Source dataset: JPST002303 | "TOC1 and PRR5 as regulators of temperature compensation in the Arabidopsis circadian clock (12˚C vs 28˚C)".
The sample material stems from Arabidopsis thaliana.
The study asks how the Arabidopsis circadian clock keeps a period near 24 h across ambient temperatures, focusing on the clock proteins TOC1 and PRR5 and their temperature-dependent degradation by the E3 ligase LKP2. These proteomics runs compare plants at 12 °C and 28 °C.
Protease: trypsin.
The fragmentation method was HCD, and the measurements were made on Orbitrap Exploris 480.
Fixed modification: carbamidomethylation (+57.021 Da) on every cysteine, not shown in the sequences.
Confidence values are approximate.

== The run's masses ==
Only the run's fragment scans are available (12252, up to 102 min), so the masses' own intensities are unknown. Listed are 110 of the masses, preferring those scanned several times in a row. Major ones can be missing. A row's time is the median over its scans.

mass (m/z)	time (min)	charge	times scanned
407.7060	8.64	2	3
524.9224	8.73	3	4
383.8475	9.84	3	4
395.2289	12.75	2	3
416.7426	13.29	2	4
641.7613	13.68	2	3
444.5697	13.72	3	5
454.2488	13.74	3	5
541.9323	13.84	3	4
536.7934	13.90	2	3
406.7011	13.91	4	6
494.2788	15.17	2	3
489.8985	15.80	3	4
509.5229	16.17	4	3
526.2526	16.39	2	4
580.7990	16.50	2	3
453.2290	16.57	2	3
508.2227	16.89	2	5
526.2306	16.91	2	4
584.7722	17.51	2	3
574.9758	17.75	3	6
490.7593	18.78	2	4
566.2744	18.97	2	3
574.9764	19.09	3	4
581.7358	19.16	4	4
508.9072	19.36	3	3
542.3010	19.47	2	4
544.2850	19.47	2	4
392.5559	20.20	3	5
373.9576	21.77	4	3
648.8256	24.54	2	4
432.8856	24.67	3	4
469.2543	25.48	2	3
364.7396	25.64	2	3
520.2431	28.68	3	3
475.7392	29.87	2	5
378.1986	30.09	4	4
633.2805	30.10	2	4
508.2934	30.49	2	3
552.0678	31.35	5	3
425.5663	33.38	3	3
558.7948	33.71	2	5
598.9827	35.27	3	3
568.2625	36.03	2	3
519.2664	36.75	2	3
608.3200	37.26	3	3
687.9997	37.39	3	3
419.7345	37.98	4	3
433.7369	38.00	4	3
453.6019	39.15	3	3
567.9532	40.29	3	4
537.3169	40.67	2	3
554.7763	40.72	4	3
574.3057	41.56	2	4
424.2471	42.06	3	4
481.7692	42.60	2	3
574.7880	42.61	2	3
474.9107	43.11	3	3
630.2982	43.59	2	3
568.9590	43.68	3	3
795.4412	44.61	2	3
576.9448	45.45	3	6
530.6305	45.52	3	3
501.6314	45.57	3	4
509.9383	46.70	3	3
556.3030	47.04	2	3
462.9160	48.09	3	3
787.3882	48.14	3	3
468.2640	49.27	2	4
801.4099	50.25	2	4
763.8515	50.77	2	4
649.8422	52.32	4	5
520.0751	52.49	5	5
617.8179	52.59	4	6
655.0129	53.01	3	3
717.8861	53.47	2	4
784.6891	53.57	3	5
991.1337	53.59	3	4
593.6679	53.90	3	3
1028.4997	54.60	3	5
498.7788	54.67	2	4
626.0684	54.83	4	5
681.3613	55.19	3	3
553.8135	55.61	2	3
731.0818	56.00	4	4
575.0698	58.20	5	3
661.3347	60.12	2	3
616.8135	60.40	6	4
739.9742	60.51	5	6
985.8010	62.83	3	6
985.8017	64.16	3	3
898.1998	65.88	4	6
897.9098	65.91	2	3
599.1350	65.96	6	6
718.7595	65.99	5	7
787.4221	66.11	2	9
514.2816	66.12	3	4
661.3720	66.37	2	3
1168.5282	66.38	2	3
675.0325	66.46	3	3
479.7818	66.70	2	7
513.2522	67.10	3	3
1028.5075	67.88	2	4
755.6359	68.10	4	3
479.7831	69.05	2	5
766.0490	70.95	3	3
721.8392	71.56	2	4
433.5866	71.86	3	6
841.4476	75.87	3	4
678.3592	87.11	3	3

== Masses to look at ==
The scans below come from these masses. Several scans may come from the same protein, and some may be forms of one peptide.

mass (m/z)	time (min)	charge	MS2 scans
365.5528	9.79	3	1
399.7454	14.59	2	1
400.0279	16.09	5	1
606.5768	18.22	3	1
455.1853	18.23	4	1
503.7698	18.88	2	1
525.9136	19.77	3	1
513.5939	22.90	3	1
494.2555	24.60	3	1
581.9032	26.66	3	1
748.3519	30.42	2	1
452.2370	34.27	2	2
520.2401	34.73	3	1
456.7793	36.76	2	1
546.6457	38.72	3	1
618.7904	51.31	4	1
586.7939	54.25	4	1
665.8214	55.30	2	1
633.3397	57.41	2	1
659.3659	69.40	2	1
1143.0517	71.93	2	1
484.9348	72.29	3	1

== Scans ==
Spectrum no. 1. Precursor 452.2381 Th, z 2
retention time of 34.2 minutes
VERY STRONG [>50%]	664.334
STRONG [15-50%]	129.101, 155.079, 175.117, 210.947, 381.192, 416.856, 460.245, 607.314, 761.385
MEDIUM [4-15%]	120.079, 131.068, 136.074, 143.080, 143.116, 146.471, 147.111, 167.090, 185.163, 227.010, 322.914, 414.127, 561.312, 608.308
Explained peaks: y1+ +R (175.12), y4+ +GLD (460.25), y5+ +F (607.31), y6+ +G (664.33), y7+ +P (761.39), y7++ (381.19), b2+ +AA (143.08), internal PG (155.08), immonium F (120.08)
Ranked matches:
1. AAPGFGLDR (99%)
Source protein: GYF domain-containing protein (At1g27430, F4HSW8)

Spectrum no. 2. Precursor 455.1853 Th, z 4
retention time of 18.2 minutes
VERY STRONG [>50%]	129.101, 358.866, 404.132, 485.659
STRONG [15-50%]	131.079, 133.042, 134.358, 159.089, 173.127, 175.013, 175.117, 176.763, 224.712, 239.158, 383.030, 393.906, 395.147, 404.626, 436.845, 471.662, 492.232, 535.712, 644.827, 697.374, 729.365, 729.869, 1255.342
Explained peaks: y1+ +R (175.12), y4+ +DTT (492.23), b6++ (404.13), b7++ +Y (485.66), internal CPH (395.15), immonium C(cam) (133.04)
Ranked matches:
1. HCCPHDYPVCDTTR (90%)
Source protein: At1g09850 (XBCP3, Q0WVJ5)

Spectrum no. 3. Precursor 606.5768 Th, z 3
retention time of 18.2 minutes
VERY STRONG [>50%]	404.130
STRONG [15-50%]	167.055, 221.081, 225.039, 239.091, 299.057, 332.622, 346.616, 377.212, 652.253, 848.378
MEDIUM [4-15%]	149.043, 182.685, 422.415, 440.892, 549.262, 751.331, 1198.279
Explained peaks: y3+ +TTR (377.21), y6+ +VCD (751.33), y7+ +P (848.38), b6++ (404.13)
Ranked matches:
1. HCCPHDYPVCDTTR (90%)
Source protein: At1g09850 (XBCP3, Q0WVJ5)

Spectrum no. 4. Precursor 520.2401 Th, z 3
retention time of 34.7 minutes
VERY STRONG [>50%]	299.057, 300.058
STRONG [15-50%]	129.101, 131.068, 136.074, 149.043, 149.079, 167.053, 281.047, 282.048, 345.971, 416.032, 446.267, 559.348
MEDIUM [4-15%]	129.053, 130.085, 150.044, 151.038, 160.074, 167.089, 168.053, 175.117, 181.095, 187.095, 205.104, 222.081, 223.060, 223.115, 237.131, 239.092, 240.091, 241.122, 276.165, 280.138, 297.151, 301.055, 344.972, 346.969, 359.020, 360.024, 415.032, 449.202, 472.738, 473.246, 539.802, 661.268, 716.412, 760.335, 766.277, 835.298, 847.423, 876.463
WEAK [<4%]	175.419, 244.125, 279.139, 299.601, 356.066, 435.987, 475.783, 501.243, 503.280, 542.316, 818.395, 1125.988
Explained peaks: y1+ +R (175.12), y2+ +T (276.17), y4+ +GI (446.27), y5+ +L (559.35), b2+ +KD (244.13), b6+ (766.28), y5-NH3+ (542.32), b7-H2O+ (835.30), immonium Y (136.07)
Ranked matches:
1. KDEDYDSM[+15.9949]LGITR (90%)
Source protein: Gamma carbonic anhydrase 2, mitochondrial (GAMMACA2, Q9C6B3)

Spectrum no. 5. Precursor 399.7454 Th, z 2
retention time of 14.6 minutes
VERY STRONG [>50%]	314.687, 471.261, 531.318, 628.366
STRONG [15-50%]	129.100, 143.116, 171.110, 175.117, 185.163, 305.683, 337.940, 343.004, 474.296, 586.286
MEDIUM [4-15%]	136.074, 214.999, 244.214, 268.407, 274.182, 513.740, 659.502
Explained peaks: y1+ +R (175.12), y2+ +V (274.18), y4+ +TV (474.30), y5+ +G (531.32), y6+ +P (628.37), y6++ (314.69), b2+ +VA (171.11), y6-H2O++ (305.68), a2+ (143.12)
Ranked matches:
1. VAPGTVVR (99%)
Source protein: GTP-binding protein OBGC, chloroplastic (OBGL, Q8L7L0)

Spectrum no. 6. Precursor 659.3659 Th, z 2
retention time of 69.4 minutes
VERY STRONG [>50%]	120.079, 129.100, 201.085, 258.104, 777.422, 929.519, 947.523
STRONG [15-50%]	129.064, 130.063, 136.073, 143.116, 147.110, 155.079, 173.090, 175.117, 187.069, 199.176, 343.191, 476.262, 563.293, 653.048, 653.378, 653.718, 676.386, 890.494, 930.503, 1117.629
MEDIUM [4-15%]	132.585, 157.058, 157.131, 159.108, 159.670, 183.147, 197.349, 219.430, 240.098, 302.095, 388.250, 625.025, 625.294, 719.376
Explained peaks: y1+ +K (147.11), y4+ +SLE (476.26), y5+ +S (563.29), y7+ +TL (777.42), y9+ +GL (947.52), y11+ +GL (1117.63), b2+ +AE (201.09), b3+ +G (258.10), y1-H2O+ (129.10), y9-H2O+ (929.52), y9-NH3+ (930.50), a2+ (173.09), internal EG (187.07)
Ranked matches:
1. AEGLGLTLSSLEK (99%)
Source protein: Transmembrane protein, putative (DUF1118) (RIQ2, Q94F10)

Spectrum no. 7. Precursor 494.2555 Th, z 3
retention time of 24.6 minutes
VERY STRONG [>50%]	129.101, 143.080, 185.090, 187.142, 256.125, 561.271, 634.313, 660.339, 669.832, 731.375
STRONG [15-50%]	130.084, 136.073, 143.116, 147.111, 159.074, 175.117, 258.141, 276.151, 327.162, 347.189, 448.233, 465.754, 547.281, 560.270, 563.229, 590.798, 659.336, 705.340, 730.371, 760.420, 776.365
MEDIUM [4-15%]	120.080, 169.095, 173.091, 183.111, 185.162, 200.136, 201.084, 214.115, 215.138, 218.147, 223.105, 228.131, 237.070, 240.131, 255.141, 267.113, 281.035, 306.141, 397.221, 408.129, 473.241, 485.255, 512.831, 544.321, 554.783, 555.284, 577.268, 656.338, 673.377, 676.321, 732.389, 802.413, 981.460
Explained peaks: y1+ +R (175.12), y5+ (544.32), y9++ (465.75), y10++ +Y (547.28), y11++ +S (590.80), y12++ +S (634.31), y13++ +A (669.83), y14++ +A (705.34), b2+ +AA (143.08), b3+ +A (214.12), y6-NH3+ (656.34), internal SGI-H2O (240.13), internal SGI (258.14), immonium Y (136.07)
Ranked matches:
1. AAASSYSGIEGGVRR (99%)
Source protein: GYF domain-containing protein (At1g27430, F4HSW8)

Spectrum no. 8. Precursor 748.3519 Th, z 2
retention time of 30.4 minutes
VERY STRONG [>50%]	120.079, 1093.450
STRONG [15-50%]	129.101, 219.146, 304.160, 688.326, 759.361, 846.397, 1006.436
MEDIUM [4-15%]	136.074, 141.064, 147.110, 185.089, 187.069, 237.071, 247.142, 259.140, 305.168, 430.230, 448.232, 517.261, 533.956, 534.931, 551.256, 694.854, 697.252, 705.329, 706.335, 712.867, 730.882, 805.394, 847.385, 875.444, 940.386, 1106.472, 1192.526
Explained peaks: y4+ (430.23), y5+ +S (517.26), y7+ +GN (688.33), y8+ +A (759.36), y9+ +S (846.40), y11+ +SC (1093.45), y12+ +V (1192.53), b3+ +GVF (304.16), a2+ (129.10), internal VF-CO (219.15), internal VF (247.14), immonium F (120.08)
Ranked matches:
1. GVFVSCSAGNSGPTR (90%)
Source protein: Subtilisin-like protease SBT1.8 (SBT1.8, Q9ZUF6)

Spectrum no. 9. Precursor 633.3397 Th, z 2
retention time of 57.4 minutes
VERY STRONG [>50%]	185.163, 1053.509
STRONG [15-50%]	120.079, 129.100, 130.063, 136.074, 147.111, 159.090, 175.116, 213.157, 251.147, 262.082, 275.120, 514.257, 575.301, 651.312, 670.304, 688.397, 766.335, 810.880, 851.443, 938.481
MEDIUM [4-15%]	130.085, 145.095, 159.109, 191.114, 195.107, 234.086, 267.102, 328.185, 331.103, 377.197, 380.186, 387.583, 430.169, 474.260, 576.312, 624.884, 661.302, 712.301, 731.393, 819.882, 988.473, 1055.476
Explained peaks: y1+ +R (175.12), y4+ +EVA (474.26), y5+ +T (575.30), y6+ +L (688.40), y7+ +Y (851.44), y8+ +S (938.48), y9+ +D (1053.51), b2+ +LV (213.16), b3+ +D (328.19), a2+ (185.16), immonium Y (136.07)
Ranked matches:
1. LVDSYLTEVAR (99%)
Source protein: Root phototropism protein 3 (RPT3, Q9FMF5)

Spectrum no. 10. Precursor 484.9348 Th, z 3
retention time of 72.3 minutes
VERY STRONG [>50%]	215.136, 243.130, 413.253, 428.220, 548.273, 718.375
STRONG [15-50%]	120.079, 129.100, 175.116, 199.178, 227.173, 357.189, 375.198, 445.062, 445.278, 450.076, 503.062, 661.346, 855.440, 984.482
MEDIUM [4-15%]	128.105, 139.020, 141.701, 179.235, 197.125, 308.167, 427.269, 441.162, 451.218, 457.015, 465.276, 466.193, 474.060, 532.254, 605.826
Explained peaks: y1+ +R (175.12), y3+ +FE (451.22), y4+ +P (548.27), y6+ +GL (718.38), y7+ +H (855.44), y7++ (428.22), y8+ +E (984.48), y10++ +LL (605.83), b2+ +LE (243.13), y11-H2O++ (661.35), a2+ (215.14), internal LL-CO (199.18), internal LL (227.17), internal HGL (308.17), immonium F (120.08)
Ranked matches:
1. LELLEHGLPFER (99%)
Source protein: GYF domain-containing protein (At1g27430, F4HSW8)

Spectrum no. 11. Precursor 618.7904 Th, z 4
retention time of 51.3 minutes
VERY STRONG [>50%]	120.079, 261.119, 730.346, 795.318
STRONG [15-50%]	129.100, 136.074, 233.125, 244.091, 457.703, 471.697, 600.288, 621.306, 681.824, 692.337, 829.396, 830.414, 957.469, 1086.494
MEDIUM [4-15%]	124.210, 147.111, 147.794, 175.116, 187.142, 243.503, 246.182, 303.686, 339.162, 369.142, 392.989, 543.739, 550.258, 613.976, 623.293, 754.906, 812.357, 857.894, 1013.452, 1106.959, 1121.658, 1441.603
Explained peaks: y1+ +R (175.12), y5+ (550.26), y6+ +A (621.31), y7+ +A (692.34), y8+ +H (829.40), y9+ +Q (957.47), y10+ +E (1086.49), y11++ +I (600.29), y12++ +Y (681.82), y13++ +P (730.35), b4+ (369.14), b8+ (795.32), b9++ +F (471.70), b10+ +A (1013.45), y8-NH3+ (812.36), y15-H2O++ (830.41), internal PY-CO (233.13), internal PY (261.12), immonium F (120.08), immonium Y (136.07)
Ranked matches:
1. SSGHPSQNFAPYIEQHAAGNFGR (90%)
Source protein: GYF domain-containing protein (At1g27430, F4HSW8)

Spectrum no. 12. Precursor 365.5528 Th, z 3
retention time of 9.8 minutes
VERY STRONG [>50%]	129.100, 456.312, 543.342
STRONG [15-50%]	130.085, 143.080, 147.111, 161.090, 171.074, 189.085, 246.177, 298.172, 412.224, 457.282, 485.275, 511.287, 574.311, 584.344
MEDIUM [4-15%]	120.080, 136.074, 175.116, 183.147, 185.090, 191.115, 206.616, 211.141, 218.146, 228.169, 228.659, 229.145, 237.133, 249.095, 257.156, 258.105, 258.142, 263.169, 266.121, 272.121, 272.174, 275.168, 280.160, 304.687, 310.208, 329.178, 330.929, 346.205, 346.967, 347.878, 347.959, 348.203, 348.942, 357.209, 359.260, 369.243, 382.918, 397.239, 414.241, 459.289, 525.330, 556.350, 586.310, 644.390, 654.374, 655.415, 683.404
Explained peaks: y1+ +K (147.11), y2+ +Q (275.17), y3+ +H (412.22), y3++ (206.62), y4+ +V (511.29), b4+ (414.24), b5+ +A (485.28), b6+ +V (584.34), b7+ +V (683.40), y1-H2O+ (129.10), y1-NH3+ (130.09), y2-H2O+ (257.16), y2-NH3+ (258.14), a5+ (457.28), a6+ (556.35), a7+ (655.42)
Ranked matches:
1. SRLGAVVHQK (99%)
Source protein: Large ribosomal subunit protein eL8z (RPL7AA, P49692) (or a close relative)

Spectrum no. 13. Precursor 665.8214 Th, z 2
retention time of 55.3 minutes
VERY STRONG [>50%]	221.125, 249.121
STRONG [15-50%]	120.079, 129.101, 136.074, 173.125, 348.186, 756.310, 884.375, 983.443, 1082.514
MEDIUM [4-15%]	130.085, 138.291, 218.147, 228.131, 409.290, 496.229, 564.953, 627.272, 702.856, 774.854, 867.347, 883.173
Explained peaks: y2+ +AK (218.15), y4+ +YD (496.23), y5+ +M (627.27), y6+ +E (756.31), y7+ +Q (884.38), y8+ +V (983.44), y9+ +V (1082.51), b2+ +TF (249.12), b3+ +V (348.19), y1-H2O+ (129.10), y1-NH3+ (130.09), y7-NH3+ (867.35), a2+ (221.13), internal VQ (228.13), immonium F (120.08), immonium Y (136.07)
Ranked matches:
1. TFVVQEMYDAK (99%)
Source protein: F10B6.11 (Q9LQV9)

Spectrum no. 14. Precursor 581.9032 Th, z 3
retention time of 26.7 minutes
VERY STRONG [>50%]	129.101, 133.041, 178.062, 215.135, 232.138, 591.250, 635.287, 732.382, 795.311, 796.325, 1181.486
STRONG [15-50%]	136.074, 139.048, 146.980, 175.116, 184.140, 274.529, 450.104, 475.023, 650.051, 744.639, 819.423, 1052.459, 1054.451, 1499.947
Explained peaks: y1+ +R (175.12), y2+ +G (232.14), y5+ +CKD (635.29), y6+ +C (795.31), y9+ +SAV (1052.46), y10+ +E (1181.49), y10++ (591.25), b3+ +CCE (450.10), a1+ (133.04)
Ranked matches:
1. CCEIESAVCCKDGR (99%)
Source protein: At1g09850 (XBCP3, Q0WVJ5)

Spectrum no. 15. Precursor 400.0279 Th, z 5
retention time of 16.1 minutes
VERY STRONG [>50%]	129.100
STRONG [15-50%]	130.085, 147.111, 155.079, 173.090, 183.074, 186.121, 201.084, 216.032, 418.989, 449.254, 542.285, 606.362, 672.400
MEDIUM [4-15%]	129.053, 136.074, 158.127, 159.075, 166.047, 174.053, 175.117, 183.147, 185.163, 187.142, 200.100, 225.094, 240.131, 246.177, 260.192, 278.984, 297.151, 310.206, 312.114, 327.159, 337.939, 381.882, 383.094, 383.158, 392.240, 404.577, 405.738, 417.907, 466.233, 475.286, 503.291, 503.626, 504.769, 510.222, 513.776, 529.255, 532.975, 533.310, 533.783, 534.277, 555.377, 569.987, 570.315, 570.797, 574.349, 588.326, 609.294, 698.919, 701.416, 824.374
Explained peaks: y1+ +K (147.11), y2+ +V (246.18), y5+ +PIV (555.38), y11++ (606.36), y11+++ (404.58), y13++ +GK (698.92), y15+++ +AE (532.98), b2+ +AQ (200.10), y1-H2O+ (129.10), y1-NH3+ (130.09), b2-NH3+ (183.07)
Ranked matches:
1. AQAEAEGKPSESKKPIVVK (90%)
Source protein: Large ribosomal subunit protein eL8z (RPL7AA, P49692)

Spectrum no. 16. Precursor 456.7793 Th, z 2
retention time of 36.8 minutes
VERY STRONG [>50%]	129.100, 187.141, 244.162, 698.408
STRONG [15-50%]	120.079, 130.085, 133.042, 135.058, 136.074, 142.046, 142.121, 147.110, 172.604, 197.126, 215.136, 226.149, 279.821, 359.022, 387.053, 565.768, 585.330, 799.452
Explained peaks: y1+ +K (147.11), y2+ +P (244.16), y6+ (585.33), y7+ +L (698.41), y8+ +T (799.45), b2+ +LT (215.14), y1-H2O+ (129.10), y1-NH3+ (130.09), y2-H2O+ (226.15), b2-H2O+ (197.13), a2+ (187.14)
Ranked matches:
1. LTLGNVAPK (99%)
Source protein: Calcium-dependent lipid-binding protein (CLB, Q9LEX1)

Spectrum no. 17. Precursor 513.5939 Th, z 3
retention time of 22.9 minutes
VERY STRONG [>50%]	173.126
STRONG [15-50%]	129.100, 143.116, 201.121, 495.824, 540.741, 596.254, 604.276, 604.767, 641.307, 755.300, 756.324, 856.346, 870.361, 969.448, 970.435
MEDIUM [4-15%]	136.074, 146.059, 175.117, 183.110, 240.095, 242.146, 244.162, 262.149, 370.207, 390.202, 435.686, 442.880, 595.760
Explained peaks: y1+ +R (175.12), y2+ +S (262.15), y3+ +Q (390.20), y5+ +NH (641.31), y6+ +D (756.32), y7+ +N (870.36), y7++ (435.69), y8+ +V (969.45), b2+ +SL (201.12), y9-NH3++ (540.74), y10-H2O++ (604.28), y10-NH3++ (604.77), b2-H2O+ (183.11), a2+ (173.13), internal IQ (242.15), internal IQQ (370.21)
Ranked matches:
1. SLIQQVNDNHQSR (99%)
Source protein: Protein EARLY FLOWERING 4 (ELF4, O04211)

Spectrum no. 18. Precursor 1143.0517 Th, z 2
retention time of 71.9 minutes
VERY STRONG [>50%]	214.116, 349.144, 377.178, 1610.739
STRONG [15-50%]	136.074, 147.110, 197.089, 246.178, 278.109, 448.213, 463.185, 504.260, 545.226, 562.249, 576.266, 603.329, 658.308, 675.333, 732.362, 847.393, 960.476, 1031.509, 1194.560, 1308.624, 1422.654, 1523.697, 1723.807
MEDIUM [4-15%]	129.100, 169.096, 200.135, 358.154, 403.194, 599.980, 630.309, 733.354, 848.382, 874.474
Explained peaks: y1+ +K (147.11), y2+ +V (246.18), y4+ +EE (504.26), y5+ +V (603.33), y6+ +E (732.36), y7+ +D (847.39), y8+ +L (960.48), y9+ +A (1031.51), y10+ +Y (1194.56), y11+ +N (1308.62), y12+ +N (1422.65), y13+ +T (1523.70), y14+ +S (1610.74), y15+ +I (1723.81), b2+ +VN (214.12), b3+ +Y (377.18), b4+ +A (448.21), b5+ +N (562.25), b6+ +I (675.33), y1-H2O+ (129.10), b2-NH3+ (197.09), b5-NH3+ (545.23), b6-NH3+ (658.31), internal NY (278.11), internal NYA (349.14), internal LDE (358.15), internal NYAN (463.19), immonium Y (136.07)
Ranked matches:
1. VNYANISTNNYALDEVEEVK (99%)
Source protein: Photosystem I reaction center subunit IV B, chloroplastic (PSAE2, Q9S714)

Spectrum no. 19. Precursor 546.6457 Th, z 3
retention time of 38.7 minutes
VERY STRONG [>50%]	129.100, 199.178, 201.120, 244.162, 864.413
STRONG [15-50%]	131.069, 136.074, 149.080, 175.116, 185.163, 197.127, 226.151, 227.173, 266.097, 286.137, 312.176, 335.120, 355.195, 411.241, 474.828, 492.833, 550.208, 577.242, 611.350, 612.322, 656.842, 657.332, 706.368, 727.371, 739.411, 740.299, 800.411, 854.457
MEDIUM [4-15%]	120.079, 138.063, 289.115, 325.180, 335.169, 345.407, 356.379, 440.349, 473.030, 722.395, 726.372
Explained peaks: y2+ +PK (244.16), y6+ (612.32), y7+ +N (726.37), y8+ +K (854.46), y13++ (656.84), y14++ +V (706.37), b2+ +LL (227.17), y1-H2O+ (129.10), y2-H2O+ (226.15), y3-H2O+ (355.20), a2+ (199.18)
Ranked matches:
1. LLVGSSNLKNPAAEPK (90%)
Source protein: AAA-ATPase At1g43910 (At1g43910, Q9LP11)

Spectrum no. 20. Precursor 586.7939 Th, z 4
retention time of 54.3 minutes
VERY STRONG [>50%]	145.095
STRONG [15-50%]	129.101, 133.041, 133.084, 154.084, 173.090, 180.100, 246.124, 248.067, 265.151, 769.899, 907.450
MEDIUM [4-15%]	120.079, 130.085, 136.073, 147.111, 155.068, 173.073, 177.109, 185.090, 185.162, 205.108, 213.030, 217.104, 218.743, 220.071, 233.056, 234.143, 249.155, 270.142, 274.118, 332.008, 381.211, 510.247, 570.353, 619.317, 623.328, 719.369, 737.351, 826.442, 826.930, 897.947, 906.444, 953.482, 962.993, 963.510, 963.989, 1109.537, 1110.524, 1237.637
Explained peaks: y1+ +K (147.11), y2+ +S (234.14), y3+ +F (381.21), y4+ +E (510.25), y5+ +L (623.33), y9+ (1109.54), y10+ +K (1237.64), y10++ (619.32), y12++ +TV (719.37), y13++ +T (769.90), y14++ +L (826.44), y15++ +C (906.44), y16++ +L (962.99), b2+ +TA (173.09), y1-H2O+ (129.10), y1-NH3+ (130.09), y15-NH3++ (897.95), a2+ (145.10), immonium F (120.08), immonium C(cam) (133.04)
Ranked matches:
1. TASCLCLTTVKNEDKLEFSK (99%)
Source protein: Large ribosomal subunit protein eL8z (RPL7AA, P49692)

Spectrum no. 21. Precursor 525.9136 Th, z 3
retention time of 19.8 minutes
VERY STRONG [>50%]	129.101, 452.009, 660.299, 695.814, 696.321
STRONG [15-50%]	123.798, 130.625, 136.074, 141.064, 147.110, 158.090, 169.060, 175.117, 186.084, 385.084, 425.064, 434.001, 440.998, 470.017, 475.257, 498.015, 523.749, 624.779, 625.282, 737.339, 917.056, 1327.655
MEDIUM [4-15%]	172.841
Explained peaks: y1+ +R (175.12), y4+ +VNS (475.26), y8++ (523.75), y10++ +SD (624.78), y11++ +A (660.30), y12++ +A (695.81), b2+ +NA (186.08), b2-NH3+ (169.06), a2+ (158.09), y10++ iso1 (625.28), y12++ iso1 (696.32)
Ranked matches:
1. NAAASDRWNDVNSR (90%)
Source protein: GYF domain-containing protein (At1g27430, F4HSW8)

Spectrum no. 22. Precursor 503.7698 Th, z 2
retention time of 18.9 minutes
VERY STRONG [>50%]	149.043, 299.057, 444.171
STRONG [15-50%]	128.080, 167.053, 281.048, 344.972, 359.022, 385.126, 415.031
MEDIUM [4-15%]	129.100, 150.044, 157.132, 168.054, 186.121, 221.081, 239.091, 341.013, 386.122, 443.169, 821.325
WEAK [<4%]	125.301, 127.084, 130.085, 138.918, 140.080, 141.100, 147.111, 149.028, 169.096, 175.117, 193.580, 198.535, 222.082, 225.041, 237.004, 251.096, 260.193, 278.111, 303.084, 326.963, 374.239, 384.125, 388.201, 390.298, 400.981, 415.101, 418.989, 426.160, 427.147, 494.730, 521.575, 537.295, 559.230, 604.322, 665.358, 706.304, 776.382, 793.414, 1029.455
Explained peaks: y1+ +K (147.11), y2+ +L (260.19), y3+ +N (374.24), y4+ +Y (537.30), y5+ +Q (665.36), y6+ +Q (793.41), y1-H2O+ (129.10), y1-NH3+ (130.09), y6-NH3+ (776.38), a2+ (186.12)
Ranked matches:
1. NVQQYNLK (90%)
Source protein: High mobility group B protein 4 (HMGB4, Q42344)

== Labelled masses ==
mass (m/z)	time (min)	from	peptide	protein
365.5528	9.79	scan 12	SRLGAVVHQK	RPL7AA (or a close relative)
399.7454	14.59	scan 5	VAPGTVVR	OBGL
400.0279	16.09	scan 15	AQAEAEGKPSESKKPIVVK	RPL7AA
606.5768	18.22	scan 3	HCCPHDYPVCDTTR	XBCP3
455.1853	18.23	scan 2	HCCPHDYPVCDTTR	XBCP3
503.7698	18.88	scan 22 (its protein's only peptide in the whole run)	NVQQYNLK	HMGB4 (rests on one peptide)
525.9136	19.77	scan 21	NAAASDRWNDVNSR	GYF domain-containing protein (F4HSW8)
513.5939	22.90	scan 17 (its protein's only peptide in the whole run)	SLIQQVNDNHQSR	ELF4 (rests on one peptide)
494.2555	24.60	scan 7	AAASSYSGIEGGVRR	GYF domain-containing protein (F4HSW8)
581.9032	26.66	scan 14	CCEIESAVCCKDGR	XBCP3
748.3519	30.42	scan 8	GVFVSCSAGNSGPTR	SBT1.8
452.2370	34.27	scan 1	AAPGFGLDR	GYF domain-containing protein (F4HSW8)
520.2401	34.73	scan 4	KDEDYDSM[+15.9949]LGITR	GAMMACA2
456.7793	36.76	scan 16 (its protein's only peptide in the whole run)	LTLGNVAPK	CLB (rests on one peptide)
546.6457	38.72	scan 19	LLVGSSNLKNPAAEPK	At1g43910
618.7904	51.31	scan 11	SSGHPSQNFAPYIEQHAAGNFGR	GYF domain-containing protein (F4HSW8)
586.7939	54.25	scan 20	TASCLCLTTVKNEDKLEFSK	RPL7AA
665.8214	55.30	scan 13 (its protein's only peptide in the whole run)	TFVVQEMYDAK	F10B6.11 (Q9LQV9) (rests on one peptide)
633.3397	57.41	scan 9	LVDSYLTEVAR	RPT3
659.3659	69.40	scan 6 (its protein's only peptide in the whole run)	AEGLGLTLSSLEK	RIQ2 (rests on one peptide)
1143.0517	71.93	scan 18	VNYANISTNNYALDEVEEVK	PSAE2
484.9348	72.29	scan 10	LELLEHGLPFER	GYF domain-containing protein (F4HSW8)

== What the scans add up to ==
- Scans 1, 7, 10, 11 and 21: 5 peptides of GYF domain-containing protein (At1g27430, F4HSW8). These scans cover residues 129-142, 224-232, 882-904, 1042-1053 and 1397-1411 of its 1492 residues.
- Scans 2, 3 and 14: 2 peptides of At1g09850 (XBCP3, Q0WVJ5). These scans cover residues 377-404 of its 437 residues.
- Scans 12, 15 and 20: 3 peptides of Large ribosomal subunit protein eL8z (RPL7AA, P49692). These scans cover residues 110-128 and 179-208 of its 257 residues. 1 of the peptides could also come from a close relative.